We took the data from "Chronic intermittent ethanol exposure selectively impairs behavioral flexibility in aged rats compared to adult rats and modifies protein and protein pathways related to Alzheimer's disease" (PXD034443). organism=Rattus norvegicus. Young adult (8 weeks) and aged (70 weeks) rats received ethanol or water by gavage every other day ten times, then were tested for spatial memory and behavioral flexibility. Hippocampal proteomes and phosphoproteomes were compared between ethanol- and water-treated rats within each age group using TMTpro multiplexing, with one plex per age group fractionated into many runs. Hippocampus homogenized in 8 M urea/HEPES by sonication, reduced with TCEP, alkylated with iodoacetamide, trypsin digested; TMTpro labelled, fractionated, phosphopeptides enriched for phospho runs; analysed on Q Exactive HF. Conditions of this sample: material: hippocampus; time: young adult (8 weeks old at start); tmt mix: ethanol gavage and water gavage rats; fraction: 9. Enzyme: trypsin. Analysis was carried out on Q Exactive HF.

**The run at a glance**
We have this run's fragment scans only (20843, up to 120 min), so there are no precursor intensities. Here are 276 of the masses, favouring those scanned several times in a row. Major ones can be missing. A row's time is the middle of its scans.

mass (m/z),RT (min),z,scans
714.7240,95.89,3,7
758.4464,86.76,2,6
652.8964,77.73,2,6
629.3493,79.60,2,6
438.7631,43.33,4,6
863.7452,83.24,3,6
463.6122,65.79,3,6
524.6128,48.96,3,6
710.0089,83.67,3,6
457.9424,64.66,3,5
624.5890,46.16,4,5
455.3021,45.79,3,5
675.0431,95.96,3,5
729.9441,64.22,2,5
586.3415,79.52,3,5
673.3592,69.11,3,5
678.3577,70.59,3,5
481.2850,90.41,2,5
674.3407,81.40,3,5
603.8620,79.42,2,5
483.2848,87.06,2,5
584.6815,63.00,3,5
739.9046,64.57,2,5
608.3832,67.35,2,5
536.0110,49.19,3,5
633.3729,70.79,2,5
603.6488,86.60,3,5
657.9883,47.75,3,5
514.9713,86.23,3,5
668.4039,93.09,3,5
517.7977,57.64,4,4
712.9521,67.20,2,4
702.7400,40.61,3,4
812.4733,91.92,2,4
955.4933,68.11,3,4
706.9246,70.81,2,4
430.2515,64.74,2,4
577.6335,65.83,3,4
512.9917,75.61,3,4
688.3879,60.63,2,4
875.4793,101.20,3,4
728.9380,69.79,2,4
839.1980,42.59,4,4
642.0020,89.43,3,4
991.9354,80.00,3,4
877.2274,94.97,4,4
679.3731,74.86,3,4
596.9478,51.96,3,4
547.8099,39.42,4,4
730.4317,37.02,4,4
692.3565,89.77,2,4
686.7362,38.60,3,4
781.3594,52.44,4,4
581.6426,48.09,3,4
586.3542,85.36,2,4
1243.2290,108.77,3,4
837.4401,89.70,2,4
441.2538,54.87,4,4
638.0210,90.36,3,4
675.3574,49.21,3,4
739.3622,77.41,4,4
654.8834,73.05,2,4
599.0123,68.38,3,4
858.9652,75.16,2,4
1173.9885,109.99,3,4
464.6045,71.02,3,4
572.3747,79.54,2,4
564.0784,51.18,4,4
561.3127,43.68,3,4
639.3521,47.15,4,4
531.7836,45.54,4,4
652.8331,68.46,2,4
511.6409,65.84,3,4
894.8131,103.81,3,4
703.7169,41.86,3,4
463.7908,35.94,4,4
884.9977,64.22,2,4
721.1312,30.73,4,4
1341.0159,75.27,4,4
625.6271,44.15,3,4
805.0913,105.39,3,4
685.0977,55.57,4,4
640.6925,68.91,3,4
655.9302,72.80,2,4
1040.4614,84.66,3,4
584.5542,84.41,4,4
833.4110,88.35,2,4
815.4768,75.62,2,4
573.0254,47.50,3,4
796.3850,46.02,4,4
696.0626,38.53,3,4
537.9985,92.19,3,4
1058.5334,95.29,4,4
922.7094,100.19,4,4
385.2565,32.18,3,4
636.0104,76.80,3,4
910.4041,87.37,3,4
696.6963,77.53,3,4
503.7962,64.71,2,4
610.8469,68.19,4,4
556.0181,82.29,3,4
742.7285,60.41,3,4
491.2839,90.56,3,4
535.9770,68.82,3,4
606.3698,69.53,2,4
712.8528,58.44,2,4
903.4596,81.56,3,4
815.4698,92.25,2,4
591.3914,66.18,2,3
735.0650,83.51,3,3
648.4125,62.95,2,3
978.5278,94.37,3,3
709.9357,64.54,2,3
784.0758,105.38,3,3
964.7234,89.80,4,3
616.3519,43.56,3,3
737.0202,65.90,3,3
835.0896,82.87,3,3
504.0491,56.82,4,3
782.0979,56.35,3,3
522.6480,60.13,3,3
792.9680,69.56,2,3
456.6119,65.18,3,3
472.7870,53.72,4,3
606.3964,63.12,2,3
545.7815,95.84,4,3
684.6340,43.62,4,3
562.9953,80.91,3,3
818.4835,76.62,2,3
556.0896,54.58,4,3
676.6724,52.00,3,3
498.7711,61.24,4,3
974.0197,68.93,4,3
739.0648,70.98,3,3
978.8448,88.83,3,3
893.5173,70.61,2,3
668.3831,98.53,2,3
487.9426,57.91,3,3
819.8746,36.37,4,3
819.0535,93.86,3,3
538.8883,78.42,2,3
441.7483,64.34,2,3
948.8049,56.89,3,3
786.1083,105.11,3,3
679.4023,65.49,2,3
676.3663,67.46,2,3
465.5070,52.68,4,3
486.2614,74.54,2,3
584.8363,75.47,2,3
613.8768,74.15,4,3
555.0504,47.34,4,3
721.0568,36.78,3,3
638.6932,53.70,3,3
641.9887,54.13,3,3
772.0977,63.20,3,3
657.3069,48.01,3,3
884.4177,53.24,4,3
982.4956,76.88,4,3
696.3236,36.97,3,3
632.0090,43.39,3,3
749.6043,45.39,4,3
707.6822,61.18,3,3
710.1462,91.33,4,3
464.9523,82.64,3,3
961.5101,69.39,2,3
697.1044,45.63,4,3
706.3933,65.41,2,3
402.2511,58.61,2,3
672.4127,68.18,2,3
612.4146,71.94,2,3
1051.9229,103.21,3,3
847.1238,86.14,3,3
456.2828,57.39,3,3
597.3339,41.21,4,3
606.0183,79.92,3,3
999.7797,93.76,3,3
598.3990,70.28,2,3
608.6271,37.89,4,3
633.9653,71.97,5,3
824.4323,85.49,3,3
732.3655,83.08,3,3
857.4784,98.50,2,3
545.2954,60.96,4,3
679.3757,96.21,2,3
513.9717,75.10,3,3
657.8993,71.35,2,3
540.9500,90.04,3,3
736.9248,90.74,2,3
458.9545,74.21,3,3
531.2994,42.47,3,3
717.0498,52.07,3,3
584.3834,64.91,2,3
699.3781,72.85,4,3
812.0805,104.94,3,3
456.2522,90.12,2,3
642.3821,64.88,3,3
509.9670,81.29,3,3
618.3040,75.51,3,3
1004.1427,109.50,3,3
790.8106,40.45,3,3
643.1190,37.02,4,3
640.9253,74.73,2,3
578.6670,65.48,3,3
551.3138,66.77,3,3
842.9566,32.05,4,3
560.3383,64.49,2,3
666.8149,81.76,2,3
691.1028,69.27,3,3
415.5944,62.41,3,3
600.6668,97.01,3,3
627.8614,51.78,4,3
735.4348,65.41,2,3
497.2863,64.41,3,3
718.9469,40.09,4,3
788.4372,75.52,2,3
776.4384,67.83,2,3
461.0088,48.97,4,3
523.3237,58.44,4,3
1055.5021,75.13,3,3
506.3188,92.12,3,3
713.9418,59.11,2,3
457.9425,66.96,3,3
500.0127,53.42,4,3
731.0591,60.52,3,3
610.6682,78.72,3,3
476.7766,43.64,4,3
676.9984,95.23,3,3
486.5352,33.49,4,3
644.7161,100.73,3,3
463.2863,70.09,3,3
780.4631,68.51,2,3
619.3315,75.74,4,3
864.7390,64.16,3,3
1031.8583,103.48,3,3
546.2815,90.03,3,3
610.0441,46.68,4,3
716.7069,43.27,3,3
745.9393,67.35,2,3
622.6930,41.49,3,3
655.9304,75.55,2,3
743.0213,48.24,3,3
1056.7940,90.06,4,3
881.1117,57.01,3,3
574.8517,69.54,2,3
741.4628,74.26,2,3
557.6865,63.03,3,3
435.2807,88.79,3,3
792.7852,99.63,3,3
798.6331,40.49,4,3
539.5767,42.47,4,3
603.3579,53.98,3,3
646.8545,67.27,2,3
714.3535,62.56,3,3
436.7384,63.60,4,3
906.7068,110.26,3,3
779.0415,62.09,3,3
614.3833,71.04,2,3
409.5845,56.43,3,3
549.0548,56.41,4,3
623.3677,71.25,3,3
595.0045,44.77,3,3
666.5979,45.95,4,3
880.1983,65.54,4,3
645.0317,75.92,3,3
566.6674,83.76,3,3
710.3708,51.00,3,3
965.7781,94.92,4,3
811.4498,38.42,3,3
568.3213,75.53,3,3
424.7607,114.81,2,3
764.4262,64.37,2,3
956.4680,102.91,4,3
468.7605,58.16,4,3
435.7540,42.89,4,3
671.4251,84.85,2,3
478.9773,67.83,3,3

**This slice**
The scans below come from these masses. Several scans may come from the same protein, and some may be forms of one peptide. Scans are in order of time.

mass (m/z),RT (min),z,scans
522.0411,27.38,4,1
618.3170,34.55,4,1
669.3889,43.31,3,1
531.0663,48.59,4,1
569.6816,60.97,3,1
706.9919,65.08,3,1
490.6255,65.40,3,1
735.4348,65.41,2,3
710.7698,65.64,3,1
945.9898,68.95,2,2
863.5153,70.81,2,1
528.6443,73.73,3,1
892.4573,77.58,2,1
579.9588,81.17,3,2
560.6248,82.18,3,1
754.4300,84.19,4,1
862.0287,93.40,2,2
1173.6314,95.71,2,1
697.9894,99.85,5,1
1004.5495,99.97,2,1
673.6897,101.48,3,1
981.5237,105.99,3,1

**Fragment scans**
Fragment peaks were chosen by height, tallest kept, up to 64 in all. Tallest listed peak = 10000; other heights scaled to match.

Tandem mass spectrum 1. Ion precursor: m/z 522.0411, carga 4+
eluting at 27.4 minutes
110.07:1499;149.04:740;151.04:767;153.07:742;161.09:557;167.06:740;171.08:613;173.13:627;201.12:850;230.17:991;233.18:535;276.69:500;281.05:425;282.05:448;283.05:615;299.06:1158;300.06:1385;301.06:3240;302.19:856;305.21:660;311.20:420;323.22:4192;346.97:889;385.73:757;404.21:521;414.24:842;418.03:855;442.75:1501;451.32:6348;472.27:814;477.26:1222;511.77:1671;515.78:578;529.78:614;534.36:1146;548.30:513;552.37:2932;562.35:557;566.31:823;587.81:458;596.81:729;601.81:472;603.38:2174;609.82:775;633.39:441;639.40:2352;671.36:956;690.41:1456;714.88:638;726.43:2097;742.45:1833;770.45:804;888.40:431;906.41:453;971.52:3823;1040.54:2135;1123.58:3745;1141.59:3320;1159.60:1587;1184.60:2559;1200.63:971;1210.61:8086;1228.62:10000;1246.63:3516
Likeliest peptide: (tmtpro)-ISQHGGSSTSLSSTK(tmtpro)
Chance of being right: 99%
Protein: Serine/threonine-protein kinase DCLK1 (Dclk1, A0A8I5ZWQ8)
Interpreted peaks: [(1228.62, "b10-H2O+"), (451.32, "y1+"), (971.52, "b7+"), (1246.63, "b10+"), (1141.59, "b9-H2O+"), (552.37, "y2+"), (639.40, "y3+"), (1040.54, "b8-H2O+"), (726.43, "y4+"), (742.45, "a4+"), (1159.60, "b9+"), (442.75, "b6++"), (110.07, "H immonium"), (477.26, "b7-H2O++"), (534.36, "y2-H2O+"), (671.36, "b11-H2O++"), (201.12, "int(SL)"), (414.24, "b5++"), (770.45, "b4+"), (385.73, "b4++"), (305.21, "whole tag"), (714.88, "b12-H2O++"), (173.13, "int(SL-CO)"), (529.78, "b8++"), (276.69, "y2++"), (633.39, "b3+"), (311.20, "y3-H2O++")]

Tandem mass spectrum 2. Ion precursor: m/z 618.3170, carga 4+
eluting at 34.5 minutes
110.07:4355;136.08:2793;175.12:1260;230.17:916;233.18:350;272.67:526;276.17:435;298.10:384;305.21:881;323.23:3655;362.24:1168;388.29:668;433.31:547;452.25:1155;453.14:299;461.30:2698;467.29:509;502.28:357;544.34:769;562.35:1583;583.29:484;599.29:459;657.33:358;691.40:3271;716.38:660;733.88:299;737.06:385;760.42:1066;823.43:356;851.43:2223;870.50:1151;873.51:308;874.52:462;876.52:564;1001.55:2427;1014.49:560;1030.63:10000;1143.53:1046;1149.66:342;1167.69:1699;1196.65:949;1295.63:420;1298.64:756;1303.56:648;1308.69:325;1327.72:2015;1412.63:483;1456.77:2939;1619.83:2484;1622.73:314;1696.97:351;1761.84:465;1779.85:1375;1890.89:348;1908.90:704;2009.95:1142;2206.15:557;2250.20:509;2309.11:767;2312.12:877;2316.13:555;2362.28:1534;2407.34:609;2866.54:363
Likeliest peptide: (tmtpro)-GVTEC(cam)YEC(cam)HPK(tmtpro)PTQR
Chance of being right: 99%
Protein: SUMO-activating enzyme subunit 2 (Uba2, B1WC32)
Interpreted peaks: [(1030.63, "y6+"), (110.07, "H immonium"), (691.40, "b4+"), (1456.77, "y9+"), (136.08, "Y immonium"), (461.30, "b2+"), (1619.83, "y10+"), (851.43, "b5+"), (1327.72, "y8+"), (1167.69, "y7+"), (562.35, "b3+"), (1779.85, "y11+"), (175.12, "y1+"), (362.24, "b1+"), (2009.95, "y13+"), (1143.53, "b7+"), (305.21, "whole tag"), (544.34, "b3-H2O+"), (1908.90, "y12+"), (1303.56, "b8+"), (1014.49, "b6+"), (433.31, "a2+"), (467.29, "y5++"), (1761.84, "y11-H2O+"), (298.10, "int(C(cam)H)"), (657.33, "b11+++"), (823.43, "a5+"), (1890.89, "y12-H2O+"), (453.14, "int(EC(cam)Y)")]

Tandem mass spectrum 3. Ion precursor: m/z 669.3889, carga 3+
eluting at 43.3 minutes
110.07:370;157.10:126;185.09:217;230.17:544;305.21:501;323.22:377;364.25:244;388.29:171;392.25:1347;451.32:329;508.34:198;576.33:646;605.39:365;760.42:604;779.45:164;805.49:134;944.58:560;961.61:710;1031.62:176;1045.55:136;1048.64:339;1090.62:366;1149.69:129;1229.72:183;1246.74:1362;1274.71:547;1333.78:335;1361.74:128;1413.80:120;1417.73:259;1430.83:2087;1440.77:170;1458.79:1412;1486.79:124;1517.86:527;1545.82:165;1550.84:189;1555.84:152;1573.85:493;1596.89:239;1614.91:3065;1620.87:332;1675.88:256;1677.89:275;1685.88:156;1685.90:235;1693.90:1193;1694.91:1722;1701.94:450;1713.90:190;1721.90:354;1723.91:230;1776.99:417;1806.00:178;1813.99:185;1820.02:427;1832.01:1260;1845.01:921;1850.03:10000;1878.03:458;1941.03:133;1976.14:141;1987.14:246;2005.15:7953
Likeliest peptide: (tmtpro)-SPSPSPTSPGSLRK(tmtpro)
Chance of being right: 99%
Protein: Serine/threonine-protein kinase DCLK1 (Dclk1, A0A8I5ZWQ8)
Interpreted peaks: [(1614.91, "y13+"), (1430.83, "y11+"), (1246.74, "y9+"), (392.25, "b1+"), (961.61, "y6+"), (576.33, "b3+"), (760.42, "b5+"), (944.58, "y6-NH3+"), (1517.86, "y12+"), (305.21, "whole tag"), (1048.64, "y7+"), (1333.78, "y10+"), (451.32, "y1+"), (364.25, "a1+"), (1596.89, "y13-H2O+"), (1229.72, "y9-NH3+"), (1031.62, "y7-NH3+"), (1555.84, "b13+"), (1045.55, "b8+"), (1149.69, "y8+"), (1413.80, "y11-NH3+")]

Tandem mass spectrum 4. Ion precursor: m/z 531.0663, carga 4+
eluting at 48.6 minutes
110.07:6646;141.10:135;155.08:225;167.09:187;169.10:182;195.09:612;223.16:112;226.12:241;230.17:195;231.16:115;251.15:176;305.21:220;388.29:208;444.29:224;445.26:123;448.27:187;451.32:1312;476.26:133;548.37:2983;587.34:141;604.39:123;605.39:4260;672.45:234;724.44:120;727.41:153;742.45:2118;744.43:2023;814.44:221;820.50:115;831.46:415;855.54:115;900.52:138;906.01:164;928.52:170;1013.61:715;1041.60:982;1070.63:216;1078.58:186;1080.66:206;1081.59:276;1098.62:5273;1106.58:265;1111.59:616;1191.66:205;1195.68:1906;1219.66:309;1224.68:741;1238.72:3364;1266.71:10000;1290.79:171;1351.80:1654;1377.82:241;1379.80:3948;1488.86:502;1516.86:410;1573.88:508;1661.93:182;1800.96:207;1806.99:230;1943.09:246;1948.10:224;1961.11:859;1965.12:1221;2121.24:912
Likeliest peptide: (tmtpro)-RPADSPLGPALHGPK(tmtpro)
Chance of being right: 99%
Protein: Proline-rich transmembrane protein 3 (Prrt3, D3ZWQ0)
Interpreted peaks: [(1266.71, "b10+"), (110.07, "H immonium"), (1098.62, "b8+"), (605.39, "y3+"), (1379.80, "b11+"), (1238.72, "a10+"), (548.37, "y2+"), (742.45, "y4+"), (744.43, "b4+"), (1195.68, "b9+"), (1351.80, "a11+"), (451.32, "y1+"), (1041.60, "b7+"), (2121.24, "p+"), (1013.61, "a7+"), (195.09, "int(HG)"), (1573.88, "b13+"), (1488.86, "a12+"), (831.46, "b5+"), (1516.86, "b12+"), (1081.59, "b8-NH3+"), (1377.82, "y11+"), (226.12, "int(GPA)"), (155.08, "int(GP)"), (814.44, "b5-NH3+"), (305.21, "whole tag"), (1070.63, "a8+"), (1080.66, "y8+"), (167.09, "int(HG-CO)"), (169.10, "int(PA)"), (251.15, "int(LH)"), (1290.79, "y10+"), (928.52, "b6+"), (727.41, "b4-NH3+"), (900.52, "a6+"), (141.10, "int(PA-CO)"), (476.26, "int(PALHG)"), (724.44, "y4-H2O+"), (231.16, "b1++"), (855.54, "y5+"), (223.16, "int(LH-CO)")]

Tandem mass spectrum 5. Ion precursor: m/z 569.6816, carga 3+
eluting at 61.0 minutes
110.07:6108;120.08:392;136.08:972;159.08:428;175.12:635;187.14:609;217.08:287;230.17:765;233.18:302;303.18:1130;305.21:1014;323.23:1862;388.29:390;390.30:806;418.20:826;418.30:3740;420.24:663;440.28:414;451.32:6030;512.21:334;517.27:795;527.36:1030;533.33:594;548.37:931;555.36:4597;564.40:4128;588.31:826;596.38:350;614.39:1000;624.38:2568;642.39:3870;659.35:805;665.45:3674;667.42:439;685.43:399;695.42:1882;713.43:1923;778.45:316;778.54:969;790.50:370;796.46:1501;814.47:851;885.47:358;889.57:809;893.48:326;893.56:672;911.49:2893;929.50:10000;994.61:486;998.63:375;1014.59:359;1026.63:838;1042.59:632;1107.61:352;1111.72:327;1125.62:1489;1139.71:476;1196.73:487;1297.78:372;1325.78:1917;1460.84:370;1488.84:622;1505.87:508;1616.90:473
Likeliest peptide: (tmtpro)-IHSATDLTLK(tmtpro)
Chance of being right: 99%
Protein: Heat shock protein family A (Hsp70) member 12B (Hspa12b, A0A8I5Y935)
Interpreted peaks: [(929.50, "b6+"), (110.07, "H immonium"), (451.32, "y1+"), (555.36, "b2+"), (564.40, "y2+"), (642.39, "b3+"), (418.30, "b1+"), (665.45, "y3+"), (911.49, "b6-H2O+"), (624.38, "b3-H2O+"), (713.43, "b4+"), (695.42, "b4-H2O+"), (796.46, "b5-H2O+"), (1125.62, "b8-H2O+"), (527.36, "a2+"), (305.21, "whole tag"), (614.39, "a3+"), (778.54, "y4+"), (814.47, "b5+"), (390.30, "a1+"), (893.56, "y5+"), (1042.59, "b7+"), (533.33, "y7++"), (994.61, "y6+"), (159.08, "int(SA)"), (685.43, "a4+"), (1014.59, "a7+"), (217.08, "int(TD)")]

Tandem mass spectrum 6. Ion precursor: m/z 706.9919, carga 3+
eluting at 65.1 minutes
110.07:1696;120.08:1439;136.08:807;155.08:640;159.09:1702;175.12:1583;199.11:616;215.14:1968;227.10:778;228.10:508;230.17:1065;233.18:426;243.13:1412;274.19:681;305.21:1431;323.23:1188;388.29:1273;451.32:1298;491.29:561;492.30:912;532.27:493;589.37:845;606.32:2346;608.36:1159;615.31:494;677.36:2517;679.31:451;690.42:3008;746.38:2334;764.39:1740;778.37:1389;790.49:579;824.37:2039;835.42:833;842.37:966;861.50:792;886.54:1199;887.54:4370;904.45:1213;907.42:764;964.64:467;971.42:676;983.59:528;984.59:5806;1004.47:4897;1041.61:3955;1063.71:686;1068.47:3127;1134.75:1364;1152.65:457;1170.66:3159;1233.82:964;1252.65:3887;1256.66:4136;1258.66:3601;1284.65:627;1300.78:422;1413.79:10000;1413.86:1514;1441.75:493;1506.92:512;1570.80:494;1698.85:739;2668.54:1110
Likeliest peptide: (tmtpro)-WDASASEPEYM(ox)EEVR
Chance of being right: 99%
Protein: Mitofusin-2 (Mfn2, Q8R500)
Interpreted peaks: [(1004.47, "y8-CH4SO+"), (1068.47, "y8+"), (677.36, "b3+"), (606.32, "b2+"), (746.38, "b4-H2O+"), (764.39, "b4+"), (159.09, "W immonium"), (175.12, "y1+"), (305.21, "whole tag"), (778.37, "y6-CH4SO+"), (904.45, "b6-H2O+"), (842.37, "y6+"), (835.42, "b5+"), (136.08, "Y immonium"), (907.42, "y7-CH4SO+"), (274.19, "y2+"), (971.42, "y7+"), (491.29, "b1+"), (615.31, "y5-CH4SO+"), (532.27, "y4+"), (679.31, "y5+")]

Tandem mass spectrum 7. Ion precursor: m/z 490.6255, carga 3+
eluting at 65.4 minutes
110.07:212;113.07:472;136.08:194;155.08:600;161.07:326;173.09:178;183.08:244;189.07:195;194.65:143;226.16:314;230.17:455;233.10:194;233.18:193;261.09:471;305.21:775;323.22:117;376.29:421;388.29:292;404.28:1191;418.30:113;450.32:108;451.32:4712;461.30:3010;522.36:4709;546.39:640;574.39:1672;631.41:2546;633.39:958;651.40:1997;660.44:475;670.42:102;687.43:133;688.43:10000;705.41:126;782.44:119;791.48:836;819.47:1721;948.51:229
Likeliest peptide: (tmtpro)-VGLGGMEAK(tmtpro)
Chance of being right: 99%
Protein: Delta-1-pyrroline-5-carboxylate synthase (Aldh18a1, A0A8I6AAN3)
Interpreted peaks: [(688.43, "b5+"), (451.32, "y1+"), (522.36, "y2+"), (461.30, "b2+"), (631.41, "b4+"), (651.40, "y3+"), (819.47, "b6+"), (574.39, "b3+"), (404.28, "b1+"), (633.39, "y3-H2O+"), (791.48, "a6+"), (305.21, "whole tag"), (546.39, "a3+"), (660.44, "a5+"), (261.09, "int(ME)"), (376.29, "a1+"), (161.07, "int(GM-CO)"), (226.16, "y1++"), (948.51, "b7+"), (189.07, "int(GM)"), (233.10, "int(ME-CO)"), (782.44, "y4+"), (670.42, "b5-H2O+")]

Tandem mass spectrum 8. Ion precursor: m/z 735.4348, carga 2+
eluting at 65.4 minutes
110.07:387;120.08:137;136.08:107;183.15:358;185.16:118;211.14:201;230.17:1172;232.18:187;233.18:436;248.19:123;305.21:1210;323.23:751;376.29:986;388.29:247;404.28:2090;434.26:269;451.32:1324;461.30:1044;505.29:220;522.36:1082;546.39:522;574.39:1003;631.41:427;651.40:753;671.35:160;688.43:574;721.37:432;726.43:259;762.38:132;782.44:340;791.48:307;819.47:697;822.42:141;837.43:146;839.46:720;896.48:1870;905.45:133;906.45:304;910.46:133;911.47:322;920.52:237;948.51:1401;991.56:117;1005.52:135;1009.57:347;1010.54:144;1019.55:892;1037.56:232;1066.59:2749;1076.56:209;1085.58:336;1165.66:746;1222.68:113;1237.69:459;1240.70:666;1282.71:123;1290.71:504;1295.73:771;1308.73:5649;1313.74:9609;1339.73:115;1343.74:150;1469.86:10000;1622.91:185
Same neutral mass as scan 7, at another charge and at about the same time. Shared peaks include scan 7's b4+, b5+, b6+, b7+, y1+, y2+, y3+ and y4+.
Likeliest peptide: (tmtpro)-VGLGGMEAK(tmtpro)
Chance of being right: 99%
Protein: Delta-1-pyrroline-5-carboxylate synthase (Aldh18a1, A0A8I6AAN3)
Interpreted peaks: [(1469.86, "p+"), (1066.59, "y8+"), (404.28, "b1+"), (896.48, "y6+"), (948.51, "b7+"), (451.32, "y1+"), (305.21, "whole tag"), (522.36, "y2+"), (461.30, "b2+"), (574.39, "b3+"), (376.29, "a1+"), (1019.55, "b8+"), (651.40, "y3+"), (839.46, "y5+"), (819.47, "b6+"), (688.43, "b5+"), (546.39, "a3+"), (631.41, "b4+"), (1009.57, "y7+"), (782.44, "y4+"), (791.48, "a6+"), (726.43, "p-H2O++"), (920.52, "a7+"), (991.56, "y7-H2O+")]

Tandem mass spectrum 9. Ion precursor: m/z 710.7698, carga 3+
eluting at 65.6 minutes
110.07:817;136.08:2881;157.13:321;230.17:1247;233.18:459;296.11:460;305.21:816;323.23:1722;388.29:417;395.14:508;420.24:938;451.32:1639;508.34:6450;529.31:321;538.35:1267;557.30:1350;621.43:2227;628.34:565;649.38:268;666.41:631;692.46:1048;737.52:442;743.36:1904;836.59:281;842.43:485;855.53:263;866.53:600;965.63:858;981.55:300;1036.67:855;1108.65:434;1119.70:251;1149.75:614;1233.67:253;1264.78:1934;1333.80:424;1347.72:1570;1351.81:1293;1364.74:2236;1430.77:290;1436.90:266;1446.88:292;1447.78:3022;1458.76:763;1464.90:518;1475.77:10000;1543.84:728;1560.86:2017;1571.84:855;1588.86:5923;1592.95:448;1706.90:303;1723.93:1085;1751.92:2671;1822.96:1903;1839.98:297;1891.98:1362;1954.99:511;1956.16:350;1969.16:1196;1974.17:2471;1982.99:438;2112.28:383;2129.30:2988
Likeliest peptide: (tmtpro)-K(tmtpro)VEALDSLQSK(tmtpro)
Chance of being right: 99%
Protein: Mitofusin-2 (Mfn2, Q8R500)
Interpreted peaks: [(1264.78, "b6+"), (451.32, "y1+"), (1351.81, "b7+"), (538.35, "y2+"), (965.63, "b3+"), (1036.67, "b4+"), (305.21, "whole tag"), (666.41, "y3+"), (1149.75, "b5+"), (866.53, "y5+"), (1464.90, "b8+"), (1592.95, "b9+"), (737.52, "b1+"), (1333.80, "b7-H2O+"), (981.55, "y6+"), (1446.88, "b8-H2O+"), (836.59, "b2+"), (649.38, "y3-NH3+"), (1436.90, "a8+")]

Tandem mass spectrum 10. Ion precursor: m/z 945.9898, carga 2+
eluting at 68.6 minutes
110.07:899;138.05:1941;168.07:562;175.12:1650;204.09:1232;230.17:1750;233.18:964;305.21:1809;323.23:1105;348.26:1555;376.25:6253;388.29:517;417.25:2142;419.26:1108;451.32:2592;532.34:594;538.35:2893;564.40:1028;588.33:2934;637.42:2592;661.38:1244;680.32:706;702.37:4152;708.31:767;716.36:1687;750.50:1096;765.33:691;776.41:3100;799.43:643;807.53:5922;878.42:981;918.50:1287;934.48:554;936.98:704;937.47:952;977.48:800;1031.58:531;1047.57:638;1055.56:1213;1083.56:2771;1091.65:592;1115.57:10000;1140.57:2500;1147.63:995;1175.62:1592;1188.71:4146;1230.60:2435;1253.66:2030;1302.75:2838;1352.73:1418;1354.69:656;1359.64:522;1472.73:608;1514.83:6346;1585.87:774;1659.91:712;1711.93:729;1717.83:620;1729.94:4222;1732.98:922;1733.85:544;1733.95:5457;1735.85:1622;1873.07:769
Likeliest peptide: (tmtpro)-NLEN(deam)GTLQPSDLER
Chance of being right: 99%
Protein: Serine/threonine-protein kinase 24 (Stk24, B0LT89)
Interpreted peaks: [(1115.57, "y10+"), (776.41, "b4+"), (1230.60, "y11+"), (417.25, "y3+"), (305.21, "whole tag"), (716.36, "y6+"), (175.12, "y1+"), (1175.62, "b8+"), (661.38, "b3+"), (419.26, "b1+"), (1147.63, "a8+"), (936.98, "p-H2O++"), (1047.57, "b7+"), (1472.73, "y13+"), (532.34, "b2+"), (934.48, "b6+"), (1359.64, "y12+")]

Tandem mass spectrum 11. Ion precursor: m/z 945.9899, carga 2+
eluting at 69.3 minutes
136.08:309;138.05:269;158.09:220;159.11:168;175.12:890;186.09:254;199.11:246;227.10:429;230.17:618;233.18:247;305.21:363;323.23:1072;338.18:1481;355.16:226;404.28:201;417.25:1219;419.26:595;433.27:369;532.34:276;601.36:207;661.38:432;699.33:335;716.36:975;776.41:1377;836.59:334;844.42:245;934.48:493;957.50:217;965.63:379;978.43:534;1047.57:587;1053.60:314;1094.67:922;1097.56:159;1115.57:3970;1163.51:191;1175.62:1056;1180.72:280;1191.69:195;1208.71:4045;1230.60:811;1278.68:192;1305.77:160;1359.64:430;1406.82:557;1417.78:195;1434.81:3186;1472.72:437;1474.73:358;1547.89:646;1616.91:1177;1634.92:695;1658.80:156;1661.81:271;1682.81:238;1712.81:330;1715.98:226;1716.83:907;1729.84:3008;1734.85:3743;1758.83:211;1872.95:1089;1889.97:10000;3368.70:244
Same precursor as scan 10. The peaks in common include that scan's b8+, y1+, y3+, y6+, y10+, y11+, y12+ and y13+.
Likeliest peptide: (tmtpro)-NLEN(deam)GTLQPSDLER
Chance of being right: 99%
Protein: Serine/threonine-protein kinase 24 (Stk24, B0LT89)
Interpreted peaks: [(1115.57, "y10+"), (776.41, "b4+"), (417.25, "y3+"), (1175.62, "b8+"), (716.36, "y6+"), (175.12, "y1+"), (1230.60, "y11+"), (419.26, "b1+"), (1047.57, "b7+"), (934.48, "b6+"), (1472.72, "y13+"), (661.38, "b3+"), (1359.64, "y12+"), (305.21, "whole tag"), (1474.73, "b11+"), (699.33, "y6-NH3+"), (532.34, "b2+"), (844.42, "y7+"), (158.09, "y1-NH3+"), (957.50, "y8+"), (1097.56, "y10-H2O+")]

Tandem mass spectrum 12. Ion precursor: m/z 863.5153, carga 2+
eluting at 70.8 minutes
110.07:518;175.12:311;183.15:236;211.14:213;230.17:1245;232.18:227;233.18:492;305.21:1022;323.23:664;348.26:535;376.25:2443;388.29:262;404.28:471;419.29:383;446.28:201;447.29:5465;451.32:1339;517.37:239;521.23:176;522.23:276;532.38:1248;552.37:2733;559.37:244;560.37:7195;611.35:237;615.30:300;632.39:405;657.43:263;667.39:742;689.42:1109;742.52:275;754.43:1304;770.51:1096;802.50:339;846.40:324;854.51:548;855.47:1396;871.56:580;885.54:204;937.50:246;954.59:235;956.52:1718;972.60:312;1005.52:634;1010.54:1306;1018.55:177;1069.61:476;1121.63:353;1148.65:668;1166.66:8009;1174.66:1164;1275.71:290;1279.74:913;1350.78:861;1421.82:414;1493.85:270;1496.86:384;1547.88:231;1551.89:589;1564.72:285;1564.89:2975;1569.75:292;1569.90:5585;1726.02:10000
Likeliest peptide: (tmtpro)-AALPLTTSDTK(tmtpro)
Chance of being right: 99%
Protein: E3 ubiquitin-protein ligase HUWE1 (Huwe1, P51593)
Interpreted peaks: [(1726.02, "p+"), (1166.66, "y8+"), (560.37, "b3+"), (447.29, "b2+"), (552.37, "y2+"), (376.25, "b1+"), (956.52, "y6+"), (855.47, "y5+"), (451.32, "y1+"), (754.43, "y4+"), (532.38, "a3+"), (1174.66, "b9+"), (770.51, "b5+"), (305.21, "whole tag"), (1279.74, "y9+"), (1350.78, "y10+"), (667.39, "y3+"), (1148.65, "y8-H2O+"), (871.56, "b6+"), (854.51, "p-H2O++"), (348.26, "a1+"), (1069.61, "y7+"), (419.29, "a2+"), (972.60, "b7+"), (615.30, "int(PLTTSD)"), (1275.71, "b10+"), (742.52, "a5+"), (657.43, "b4+"), (183.15, "int(LP-CO)"), (954.59, "b7-H2O+"), (211.14, "int(LP)")]

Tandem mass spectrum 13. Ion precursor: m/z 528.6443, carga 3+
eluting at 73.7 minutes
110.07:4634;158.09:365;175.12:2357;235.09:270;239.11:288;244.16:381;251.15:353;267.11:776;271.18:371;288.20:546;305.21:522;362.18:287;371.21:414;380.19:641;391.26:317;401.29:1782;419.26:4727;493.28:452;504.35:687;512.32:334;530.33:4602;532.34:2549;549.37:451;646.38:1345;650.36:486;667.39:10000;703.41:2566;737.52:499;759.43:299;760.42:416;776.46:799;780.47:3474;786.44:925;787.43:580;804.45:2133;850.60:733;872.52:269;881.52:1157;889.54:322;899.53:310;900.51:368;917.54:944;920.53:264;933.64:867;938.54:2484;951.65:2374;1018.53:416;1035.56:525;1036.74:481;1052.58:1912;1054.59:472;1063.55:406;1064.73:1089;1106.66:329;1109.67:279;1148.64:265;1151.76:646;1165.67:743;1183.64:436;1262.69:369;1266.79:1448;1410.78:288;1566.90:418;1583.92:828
Likeliest peptide: (tmtpro)-NLNGTLHELLR
Chance of being right: 99%
Protein: Delta-1-pyrroline-5-carboxylate synthase (Aldh18a1, A0A8I6AAN3)
Interpreted peaks: [(667.39, "y5+"), (419.26, "b1+"), (110.07, "H immonium"), (530.33, "y4+"), (780.47, "y6+"), (703.41, "b4+"), (532.34, "b2+"), (938.54, "y8+"), (175.12, "y1+"), (804.45, "b5+"), (1052.58, "y9+"), (401.29, "y3+"), (646.38, "b3+"), (881.52, "y7+"), (917.54, "b6+"), (786.44, "b5-H2O+"), (1583.92, "p+"), (776.46, "a5+"), (267.11, "int(HE)"), (1165.67, "y10+"), (504.35, "a2+"), (380.19, "int(LHE)"), (787.43, "b5-NH3+"), (288.20, "y2+"), (1035.56, "y9-NH3+"), (305.21, "whole tag"), (650.36, "y5-NH3+"), (1054.59, "b7+"), (493.28, "int(LHEL)"), (1183.64, "b8+"), (271.18, "y2-NH3+"), (900.51, "b6-NH3+"), (158.09, "y1-NH3+"), (251.15, "int(LH)"), (512.32, "y4-H2O+"), (889.54, "a6+"), (391.26, "a1+"), (899.53, "b6-H2O+"), (239.11, "int(HE-CO)"), (362.18, "int(LHE-H2O)"), (1148.64, "y10-NH3+"), (920.53, "y8-H2O+")]

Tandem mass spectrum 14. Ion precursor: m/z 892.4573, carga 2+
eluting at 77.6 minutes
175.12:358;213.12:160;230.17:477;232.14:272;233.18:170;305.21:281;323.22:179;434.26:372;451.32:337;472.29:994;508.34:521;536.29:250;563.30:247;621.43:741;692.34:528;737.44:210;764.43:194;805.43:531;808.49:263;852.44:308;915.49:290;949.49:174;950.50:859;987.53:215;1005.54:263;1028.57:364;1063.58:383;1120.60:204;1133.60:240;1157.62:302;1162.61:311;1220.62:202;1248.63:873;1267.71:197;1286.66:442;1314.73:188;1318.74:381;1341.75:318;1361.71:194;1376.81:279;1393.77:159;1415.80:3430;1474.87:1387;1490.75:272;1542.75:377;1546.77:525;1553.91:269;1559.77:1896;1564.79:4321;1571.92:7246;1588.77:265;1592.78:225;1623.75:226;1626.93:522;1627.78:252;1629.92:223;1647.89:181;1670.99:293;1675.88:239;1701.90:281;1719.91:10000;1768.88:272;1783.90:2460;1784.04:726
Likeliest peptide: (tmtpro)-EEELSLQDITM(ox)R
Chance of being right: 90%
Protein: Actin-binding protein WASF1 (Wasf1, Q5BJU7)
Interpreted peaks: [(1783.90, "p+"), (472.29, "y4-CH4SO+"), (1248.63, "b8+"), (805.43, "b4+"), (692.34, "b3+"), (1286.66, "y11-CH4SO+"), (434.26, "b1+"), (1028.57, "y9-CH4SO+"), (175.12, "y1+"), (1157.62, "y10-CH4SO+"), (915.49, "y8-CH4SO+"), (305.21, "whole tag"), (1005.54, "b6+"), (536.29, "y4+"), (563.30, "b2+"), (1133.60, "b7+"), (1592.78, "b11-NH3+"), (987.53, "b6-H2O+"), (1361.71, "b9+")]

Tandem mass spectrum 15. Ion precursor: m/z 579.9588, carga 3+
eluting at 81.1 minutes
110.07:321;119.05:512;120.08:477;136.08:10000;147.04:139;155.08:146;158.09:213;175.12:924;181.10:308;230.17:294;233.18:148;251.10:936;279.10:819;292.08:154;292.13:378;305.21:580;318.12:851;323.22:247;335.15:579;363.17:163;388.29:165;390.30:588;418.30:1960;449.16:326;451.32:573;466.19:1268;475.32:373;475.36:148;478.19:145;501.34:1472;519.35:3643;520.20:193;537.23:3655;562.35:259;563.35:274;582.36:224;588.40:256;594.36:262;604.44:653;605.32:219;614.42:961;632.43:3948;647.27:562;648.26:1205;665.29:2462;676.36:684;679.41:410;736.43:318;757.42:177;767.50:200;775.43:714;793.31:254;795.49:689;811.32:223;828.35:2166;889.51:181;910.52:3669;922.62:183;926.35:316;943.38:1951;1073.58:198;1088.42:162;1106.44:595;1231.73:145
Likeliest peptide: (tmtpro)-ITLYDYQAMC(cam)R
Chance of being right: 99%
Protein: Voltage-dependent calcium channel subunit alpha-2/delta-3 (Cacna2d3, Q8CFG5)
Interpreted peaks: [(136.08, "Y immonium"), (632.43, "b3+"), (910.52, "b5+"), (537.23, "y4+"), (519.35, "b2+"), (665.29, "y5+"), (828.35, "y6+"), (418.30, "b1+"), (943.38, "y7+"), (501.34, "b2-H2O+"), (466.19, "y3+"), (648.26, "y5-NH3+"), (614.42, "b3-H2O+"), (251.10, "int(YD-CO)"), (175.12, "y1+"), (318.12, "y2-NH3+"), (279.10, "int(YD)"), (795.49, "b4+"), (604.44, "a3+"), (1106.44, "y8+"), (390.30, "a1+"), (305.21, "whole tag"), (335.15, "y2+"), (292.13, "int(YQ)"), (449.16, "y3-NH3+"), (926.35, "y7-NH3+"), (811.32, "y6-NH3+"), (158.09, "y1-NH3+"), (767.50, "a4+"), (1073.58, "b6+"), (520.20, "y4-NH3+"), (363.17, "int(YQA)"), (1088.42, "y8-H2O+"), (292.08, "int(MC(cam))"), (478.19, "int(DYQA)")]
Apparently also in the isolation window: (tmtpro)-DQGAVLLGPMK(tmtpro) (3+), giving y1+ 451.32, y2+ 582.36, b3+ 605.32, b4+ 676.36, y3+ 679.41, y4+ 736.43, b5+ 775.43

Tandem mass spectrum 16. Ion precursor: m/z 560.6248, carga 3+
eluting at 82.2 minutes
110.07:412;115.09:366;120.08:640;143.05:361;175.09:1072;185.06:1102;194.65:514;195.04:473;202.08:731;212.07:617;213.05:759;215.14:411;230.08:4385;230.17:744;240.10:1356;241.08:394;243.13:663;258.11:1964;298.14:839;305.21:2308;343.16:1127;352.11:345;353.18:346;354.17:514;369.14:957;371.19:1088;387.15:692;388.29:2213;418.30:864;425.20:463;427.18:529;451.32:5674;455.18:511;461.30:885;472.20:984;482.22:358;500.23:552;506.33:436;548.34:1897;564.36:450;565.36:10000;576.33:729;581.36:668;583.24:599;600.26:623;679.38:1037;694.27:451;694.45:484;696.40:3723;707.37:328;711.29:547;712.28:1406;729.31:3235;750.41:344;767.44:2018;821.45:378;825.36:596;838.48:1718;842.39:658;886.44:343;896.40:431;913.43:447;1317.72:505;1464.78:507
Likeliest peptide: DNLEQEIAAMNK(tmtpro)
Chance of being right: 99%
Protein: Mitofusin-2 (Mfn2, Q8R500)
Interpreted peaks: [(565.36, "y2+"), (451.32, "y1+"), (230.08, "b2+"), (696.40, "y3+"), (729.31, "b6+"), (305.21, "whole tag"), (767.44, "y4+"), (258.11, "int(EQ)"), (548.34, "y2-NH3+"), (838.48, "y5+"), (712.28, "b6-NH3+"), (240.10, "int(EQ-H2O)"), (343.16, "b3+"), (371.19, "int(LEQ)"), (679.38, "y3-NH3+"), (472.20, "b4+"), (369.14, "int(EQE-H2O)"), (213.05, "b2-NH3+"), (202.08, "a2+"), (387.15, "int(EQE)"), (243.13, "int(LE)"), (842.39, "b7+"), (600.26, "b5+"), (212.07, "b2-H2O+"), (583.24, "b5-NH3+"), (825.36, "b7-NH3+"), (500.23, "int(LEQE)"), (711.29, "b6-H2O+"), (455.18, "b4-NH3+"), (913.43, "b8+"), (896.40, "b8-NH3+"), (215.14, "int(LE-CO)"), (821.45, "y5-NH3+"), (353.18, "int(LEQ-H2O)"), (750.41, "y4-NH3+")]

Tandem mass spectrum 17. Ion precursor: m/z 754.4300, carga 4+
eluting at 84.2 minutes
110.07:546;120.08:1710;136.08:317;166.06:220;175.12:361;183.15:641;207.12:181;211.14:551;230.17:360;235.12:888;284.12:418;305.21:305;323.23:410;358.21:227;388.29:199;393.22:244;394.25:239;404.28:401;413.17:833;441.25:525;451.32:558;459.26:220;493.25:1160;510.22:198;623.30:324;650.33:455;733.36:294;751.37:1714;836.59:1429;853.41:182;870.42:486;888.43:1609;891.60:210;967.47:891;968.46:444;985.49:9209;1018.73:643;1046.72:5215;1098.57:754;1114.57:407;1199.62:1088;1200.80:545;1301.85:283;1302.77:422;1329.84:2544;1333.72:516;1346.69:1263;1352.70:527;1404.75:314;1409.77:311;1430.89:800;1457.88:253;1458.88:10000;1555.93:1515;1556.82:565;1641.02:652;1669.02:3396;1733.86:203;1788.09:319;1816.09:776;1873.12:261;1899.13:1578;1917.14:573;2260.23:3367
Likeliest peptide: (tmtpro)-VK(tmtpro)PLPGEEPLFTIPHTQEAFR
Chance of being right: 99%
Protein: Tyrosine-protein kinase BAZ1B (Baz1b, A6J0E2)
Interpreted peaks: [(1458.88, "b8+"), (985.49, "y8+"), (1046.72, "b4+"), (1669.02, "b10+"), (1329.84, "b7+"), (751.37, "y6+"), (120.08, "F immonium"), (888.43, "y7+"), (1899.13, "b12-H2O+"), (1555.93, "b9+"), (836.59, "b2+"), (1346.69, "y11+"), (493.25, "y8++"), (1199.62, "y10+"), (967.47, "y8-H2O+"), (235.12, "int(PH)"), (413.17, "int(PGEE)"), (1430.89, "a8+"), (1816.09, "b11+"), (1098.57, "y9+"), (1641.02, "a10+"), (1018.73, "a4+"), (183.15, "int(PL-CO)"), (1917.14, "b12+"), (1556.82, "y13+"), (211.14, "int(PL)"), (110.07, "H immonium"), (1200.80, "b6+"), (870.42, "y7-H2O+"), (650.33, "y5+"), (968.46, "y8-NH3+"), (284.12, "int(PGE)"), (404.28, "b1+"), (175.12, "y1+"), (623.30, "int(PLPGEE)"), (1788.09, "a11+"), (305.21, "whole tag"), (733.36, "y6-H2O+"), (1301.85, "a7+"), (393.22, "y3+"), (358.21, "int(PLF)"), (459.26, "int(PLFT)"), (510.22, "int(PGEEP)"), (207.12, "int(PH-CO)")]

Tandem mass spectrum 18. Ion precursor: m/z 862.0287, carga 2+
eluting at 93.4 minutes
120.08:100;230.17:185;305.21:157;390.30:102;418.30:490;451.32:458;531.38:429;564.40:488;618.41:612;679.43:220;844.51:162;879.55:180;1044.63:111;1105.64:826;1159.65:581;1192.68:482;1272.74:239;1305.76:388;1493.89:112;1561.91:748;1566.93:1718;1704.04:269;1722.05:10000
Likeliest peptide: (tmtpro)-LLSPESLDIK(tmtpro)
Chance of being right: 99%
Protein: Atlastin-1 (Atl1, Q6PST4)
Interpreted peaks: [(1105.64, "y7+"), (618.41, "b3+"), (1159.65, "b8+"), (418.30, "b1+"), (564.40, "y2+"), (1192.68, "y8+"), (451.32, "y1+"), (531.38, "b2+"), (1305.76, "y9+"), (1272.74, "b9+"), (679.43, "y3+"), (879.55, "y5+"), (844.51, "b5+"), (305.21, "whole tag"), (1044.63, "b7+"), (390.30, "a1+")]

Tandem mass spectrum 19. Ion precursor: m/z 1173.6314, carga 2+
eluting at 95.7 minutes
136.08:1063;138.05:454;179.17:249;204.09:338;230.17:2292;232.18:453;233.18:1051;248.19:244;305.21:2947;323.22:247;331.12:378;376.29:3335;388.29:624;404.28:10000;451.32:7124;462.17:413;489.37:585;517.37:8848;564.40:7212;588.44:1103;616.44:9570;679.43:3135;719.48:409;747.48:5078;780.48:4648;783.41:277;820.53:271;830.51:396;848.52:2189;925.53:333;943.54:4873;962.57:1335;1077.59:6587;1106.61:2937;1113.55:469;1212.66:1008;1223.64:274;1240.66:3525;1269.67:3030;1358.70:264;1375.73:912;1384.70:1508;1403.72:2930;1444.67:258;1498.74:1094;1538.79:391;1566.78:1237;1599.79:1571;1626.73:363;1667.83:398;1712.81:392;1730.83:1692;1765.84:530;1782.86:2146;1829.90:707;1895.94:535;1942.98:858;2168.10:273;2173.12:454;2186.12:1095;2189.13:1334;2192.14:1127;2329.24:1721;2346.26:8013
Likeliest peptide: (tmtpro)-VLVMTNDYYYTDIK(tmtpro)
Chance of being right: 99%
Protein: Voltage-dependent calcium channel subunit alpha-2/delta-3 (Cacna2d3, Q8CFG5)
Interpreted peaks: [(404.28, "b1+"), (616.44, "b3+"), (517.37, "b2+"), (2346.26, "p+"), (564.40, "y2+"), (451.32, "y1+"), (1077.59, "b7+"), (747.48, "b4+"), (943.54, "y5+"), (780.48, "y4+"), (1240.66, "b8+"), (376.29, "a1+"), (679.43, "y3+"), (1269.67, "y7+"), (305.21, "whole tag"), (1106.61, "y6+"), (1403.72, "b9+"), (848.52, "b5+"), (1782.86, "b12+"), (1730.83, "y11+"), (1599.79, "y10+"), (1384.70, "y8+"), (962.57, "b6+"), (1566.78, "b10+"), (588.44, "a3+"), (1498.74, "y9+"), (136.08, "Y immonium"), (1212.66, "a8+"), (1375.73, "a9+"), (1942.98, "y13+"), (1829.90, "y12+"), (489.37, "a2+"), (1895.94, "b13+"), (1765.84, "b12-NH3+"), (462.17, "int(MTND)"), (719.48, "a4+"), (1667.83, "b11+"), (830.51, "b5-H2O+"), (1712.81, "y11-H2O+"), (1538.79, "a10+"), (331.12, "int(TND)"), (925.53, "y5-H2O+"), (1223.64, "b8-NH3+"), (820.53, "a5+")]

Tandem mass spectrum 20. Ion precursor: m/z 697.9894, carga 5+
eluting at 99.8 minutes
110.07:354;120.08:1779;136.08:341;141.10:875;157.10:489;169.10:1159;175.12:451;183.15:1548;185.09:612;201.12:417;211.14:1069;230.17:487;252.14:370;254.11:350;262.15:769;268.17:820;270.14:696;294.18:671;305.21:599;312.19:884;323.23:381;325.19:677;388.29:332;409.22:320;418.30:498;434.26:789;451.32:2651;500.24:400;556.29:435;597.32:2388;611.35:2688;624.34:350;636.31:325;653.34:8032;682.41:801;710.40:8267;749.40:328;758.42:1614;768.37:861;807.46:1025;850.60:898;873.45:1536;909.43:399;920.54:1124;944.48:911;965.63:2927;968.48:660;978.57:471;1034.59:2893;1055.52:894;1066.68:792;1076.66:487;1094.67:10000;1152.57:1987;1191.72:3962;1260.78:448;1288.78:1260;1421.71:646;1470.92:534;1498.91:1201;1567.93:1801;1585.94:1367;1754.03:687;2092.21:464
Likeliest peptide: (tmtpro)-IK(tmtpro)DEPPPLSPAPLTPATPSSLDPFFSR
Chance of being right: 99%
Protein: E3 ubiquitin-protein ligase HUWE1 (Huwe1, P51593)
Interpreted peaks: [(1094.67, "b4+"), (653.34, "y5+"), (1191.72, "b5+"), (965.63, "b3+"), (1152.57, "y10+"), (1567.93, "b9-H2O+"), (120.08, "F immonium"), (183.15, "int(PL-CO)"), (1585.94, "b9+"), (1288.78, "b6+"), (1498.91, "b8+"), (169.10, "int(PA)"), (211.14, "int(PL)"), (850.60, "b2+"), (1055.52, "y9+"), (312.19, "int(PLT)"), (141.10, "int(PA-CO)"), (768.37, "y6+"), (1066.68, "a4+"), (262.15, "y2+"), (270.14, "int(TPA)"), (1754.03, "b11+"), (294.18, "int(PLT-H2O)"), (968.48, "y8+"), (1421.71, "y13+"), (185.09, "int(SP)"), (305.21, "whole tag"), (1470.92, "a8+"), (418.30, "b1+"), (157.10, "int(SP-CO)"), (1076.66, "b4-H2O+"), (175.12, "y1+"), (1260.78, "a6+"), (556.29, "y4+"), (201.12, "int(LS)"), (500.24, "int(PSSLD)"), (252.14, "int(TPA-H2O)"), (636.31, "y5-NH3+"), (409.22, "y3+")]

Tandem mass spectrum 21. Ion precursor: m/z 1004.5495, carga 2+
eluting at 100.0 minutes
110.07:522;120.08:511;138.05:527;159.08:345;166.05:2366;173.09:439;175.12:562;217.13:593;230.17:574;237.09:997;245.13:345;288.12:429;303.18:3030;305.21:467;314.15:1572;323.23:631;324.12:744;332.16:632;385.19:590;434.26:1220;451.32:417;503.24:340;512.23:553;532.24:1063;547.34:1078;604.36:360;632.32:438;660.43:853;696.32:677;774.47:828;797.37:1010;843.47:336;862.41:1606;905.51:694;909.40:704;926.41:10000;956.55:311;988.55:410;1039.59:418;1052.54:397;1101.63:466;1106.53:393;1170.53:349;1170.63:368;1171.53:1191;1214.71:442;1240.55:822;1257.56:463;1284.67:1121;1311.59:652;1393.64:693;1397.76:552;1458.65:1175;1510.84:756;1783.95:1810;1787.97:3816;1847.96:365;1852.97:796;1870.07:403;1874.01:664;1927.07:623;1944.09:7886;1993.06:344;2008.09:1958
Likeliest peptide: (tmtpro)-ELINMM(ox)LLVNVDQR
Chance of being right: 85%
Runners-up: none of these, probability 15%
Protein: Serine/threonine-protein kinase DCLK1 (Dclk1, A0A8I5ZWQ8)
Interpreted peaks: [(303.18, "y2+"), (2008.09, "p+"), (434.26, "b1+"), (1284.67, "y11-CH4SO+"), (547.34, "b2+"), (660.43, "b3+"), (774.47, "b4+"), (1510.84, "y13-CH4SO+"), (905.51, "b5+"), (175.12, "y1+"), (1397.76, "y12-CH4SO+"), (305.21, "whole tag"), (1101.63, "b7-CH4SO+"), (1214.71, "b8-CH4SO+"), (1039.59, "y9-CH4SO+"), (988.55, "b6-CH4SO+"), (1052.54, "b6+"), (1170.63, "y10-CH4SO+"), (843.47, "y7+"), (956.55, "y8+")]

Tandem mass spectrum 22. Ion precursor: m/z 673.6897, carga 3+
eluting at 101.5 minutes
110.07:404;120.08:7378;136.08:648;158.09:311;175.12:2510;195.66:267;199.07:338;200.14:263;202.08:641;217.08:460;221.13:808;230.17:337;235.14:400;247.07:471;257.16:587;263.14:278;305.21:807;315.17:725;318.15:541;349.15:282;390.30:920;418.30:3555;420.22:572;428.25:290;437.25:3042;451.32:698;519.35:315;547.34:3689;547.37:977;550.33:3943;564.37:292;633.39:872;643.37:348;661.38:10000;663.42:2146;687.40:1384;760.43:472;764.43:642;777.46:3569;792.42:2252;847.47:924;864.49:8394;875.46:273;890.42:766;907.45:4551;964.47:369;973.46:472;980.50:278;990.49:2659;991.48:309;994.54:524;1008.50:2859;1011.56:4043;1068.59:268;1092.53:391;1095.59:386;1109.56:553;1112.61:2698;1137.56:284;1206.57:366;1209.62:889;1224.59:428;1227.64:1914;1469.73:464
Likeliest peptide: (tmtpro)-IENMDTFSNLLYVR
Chance of being right: 99%
Protein: Cell division cycle 23 (Cdc23, A0A8I6AB31)
Interpreted peaks: [(661.38, "b3+"), (864.49, "y7+"), (120.08, "F immonium"), (907.45, "b5+"), (1011.56, "y8+"), (550.33, "y4+"), (547.34, "b2+"), (777.46, "y6+"), (418.30, "b1+"), (437.25, "y3+"), (1008.50, "b6+"), (1112.61, "y9+"), (990.49, "b6-H2O+"), (175.12, "y1+"), (792.42, "b4+"), (663.42, "y5+"), (1227.64, "y10+"), (847.47, "y7-NH3+"), (390.30, "a1+"), (1209.62, "y10-H2O+"), (633.39, "a3+"), (305.21, "whole tag"), (890.42, "b5-NH3+"), (315.17, "int(SNL)"), (136.08, "Y immonium"), (764.43, "a4+"), (202.08, "int(SN)"), (257.16, "y2-NH3+"), (420.22, "y3-NH3+"), (994.54, "y8-NH3+"), (760.43, "y6-NH3+"), (247.07, "int(MD)"), (1469.73, "b10+"), (217.08, "int(DT)"), (1224.59, "b8-H2O+"), (235.14, "int(YV-CO)"), (1095.59, "y9-NH3+"), (643.37, "b3-H2O+"), (199.07, "int(DT-H2O)"), (519.35, "a2+"), (158.09, "y1-NH3+"), (991.48, "b6-NH3+"), (428.25, "int(SNLL)"), (1137.56, "b7-H2O+"), (349.15, "int(FSN)"), (980.50, "a6+"), (263.14, "int(YV)")]

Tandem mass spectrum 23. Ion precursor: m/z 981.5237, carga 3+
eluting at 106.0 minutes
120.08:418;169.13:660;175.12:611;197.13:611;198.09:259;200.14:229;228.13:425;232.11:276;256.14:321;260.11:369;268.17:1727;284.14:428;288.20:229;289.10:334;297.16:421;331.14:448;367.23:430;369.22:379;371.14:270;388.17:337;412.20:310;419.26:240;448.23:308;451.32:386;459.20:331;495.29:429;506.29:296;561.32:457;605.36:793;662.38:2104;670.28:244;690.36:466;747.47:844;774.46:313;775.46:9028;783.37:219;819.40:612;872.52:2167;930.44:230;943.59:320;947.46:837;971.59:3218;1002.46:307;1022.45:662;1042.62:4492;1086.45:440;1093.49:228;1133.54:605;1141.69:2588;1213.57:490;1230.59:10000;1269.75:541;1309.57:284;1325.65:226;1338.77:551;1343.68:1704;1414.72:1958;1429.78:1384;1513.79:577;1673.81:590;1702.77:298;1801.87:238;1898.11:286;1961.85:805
Likeliest peptide: (tmtpro)-NSVGLPVAVQC(cam)VALPWQEELC(cam)LR
Chance of being right: 99%
Protein: Fatty-acid amide hydrolase 1 (Faah, P97612)
Interpreted peaks: [(1230.59, "y9+"), (775.46, "b5+"), (1042.62, "b8+"), (971.59, "b7+"), (1141.69, "b9+"), (872.52, "b6+"), (662.38, "b4+"), (1414.72, "y11+"), (268.17, "int(GLP)"), (1343.68, "y10+"), (1429.78, "b11+"), (747.47, "a5+"), (947.46, "y7+"), (605.36, "b3+"), (169.13, "int(PV-CO)"), (819.40, "y6+"), (175.12, "y1+"), (197.13, "int(PV)"), (1133.54, "y8+"), (1673.81, "y13+"), (1513.79, "y12+"), (1269.75, "b10+"), (1213.57, "y9-NH3+"), (690.36, "y5+"), (561.32, "y4+"), (331.14, "int(C(cam)VA)"), (367.23, "int(VGLP)"), (495.29, "int(PVAVQ)"), (284.14, "int(PW)"), (228.13, "int(VQ)"), (260.11, "int(C(cam)V)"), (388.17, "int(VQC(cam))"), (289.10, "int(QC(cam))"), (459.20, "int(AVQC(cam))"), (256.14, "int(PW-CO)"), (943.59, "a7+"), (412.20, "int(PWQ)"), (448.23, "y3+"), (506.29, "b2+"), (232.11, "int(C(cam)V-CO)"), (670.28, "int(PWQEE)"), (419.26, "b1+"), (1801.87, "y14+"), (930.44, "y7-NH3+"), (200.14, "int(VQ-CO)"), (288.20, "y2+"), (783.37, "int(PWQEEL)")]

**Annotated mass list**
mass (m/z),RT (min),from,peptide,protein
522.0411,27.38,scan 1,(tmtpro)-ISQHGGSSTSLSSTK(tmtpro),Dclk1
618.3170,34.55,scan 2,(tmtpro)-GVTEC(cam)YEC(cam)HPK(tmtpro)PTQR,Uba2
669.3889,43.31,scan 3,(tmtpro)-SPSPSPTSPGSLRK(tmtpro),Dclk1
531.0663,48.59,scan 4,(tmtpro)-RPADSPLGPALHGPK(tmtpro),Prrt3
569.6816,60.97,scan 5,(tmtpro)-IHSATDLTLK(tmtpro),Hspa12b
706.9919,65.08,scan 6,(tmtpro)-WDASASEPEYM(ox)EEVR,Mfn2
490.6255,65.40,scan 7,(tmtpro)-VGLGGMEAK(tmtpro),Aldh18a1
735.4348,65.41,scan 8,(tmtpro)-VGLGGMEAK(tmtpro),Aldh18a1
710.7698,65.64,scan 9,(tmtpro)-K(tmtpro)VEALDSLQSK(tmtpro),Mfn2
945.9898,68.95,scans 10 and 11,(tmtpro)-NLEN(deam)GTLQPSDLER,Stk24
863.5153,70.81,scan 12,(tmtpro)-AALPLTTSDTK(tmtpro),Huwe1
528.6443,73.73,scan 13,(tmtpro)-NLNGTLHELLR,Aldh18a1
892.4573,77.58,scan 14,(tmtpro)-EEELSLQDITM(ox)R,Wasf1
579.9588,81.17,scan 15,(tmtpro)-ITLYDYQAMC(cam)R,Cacna2d3
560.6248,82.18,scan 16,DNLEQEIAAMNK(tmtpro),Mfn2
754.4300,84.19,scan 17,(tmtpro)-VK(tmtpro)PLPGEEPLFTIPHTQEAFR,Baz1b
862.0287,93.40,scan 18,(tmtpro)-LLSPESLDIK(tmtpro),Atl1
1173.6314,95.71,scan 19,(tmtpro)-VLVMTNDYYYTDIK(tmtpro),Cacna2d3
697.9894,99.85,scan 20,(tmtpro)-IK(tmtpro)DEPPPLSPAPLTPATPSSLDPFFSR,Huwe1
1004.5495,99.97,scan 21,(tmtpro)-ELINMM(ox)LLVNVDQR,Dclk1
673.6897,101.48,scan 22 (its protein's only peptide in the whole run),(tmtpro)-IENMDTFSNLLYVR,Cdc23 (rests on one peptide)
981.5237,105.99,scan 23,(tmtpro)-NSVGLPVAVQC(cam)VALPWQEELC(cam)LR,Faah

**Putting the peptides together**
- Scans 1, 3 and 21: 3 peptides of Serine/threonine-protein kinase DCLK1 (Dclk1, A0A8I5ZWQ8). These scans cover residues 330-343, 346-360 and 638-651 of its 756 residues.
- Scans 6, 9 and 16: 3 peptides of Mitofusin-2 (Mfn2, Q8R500). These scans cover residues 260-274 and 708-730 of its 757 residues.
- Scans 7, 8 and 13: 2 peptides of Delta-1-pyrroline-5-carboxylate synthase (Aldh18a1, A0A8I6AAN3). These scans cover residues 202-212 and 303-311 of its 795 residues.
- Scans 12 and 20: 2 peptides of E3 ubiquitin-protein ligase HUWE1 (Huwe1, P51593). These scans cover residues 1574-1584 and 3991-4017 of its 4454 residues.
- Scans 15 and 19: 2 peptides of Voltage-dependent calcium channel subunit alpha-2/delta-3 (Cacna2d3, Q8CFG5). These scans cover residues 591-604 and 892-902 of its 1085 residues.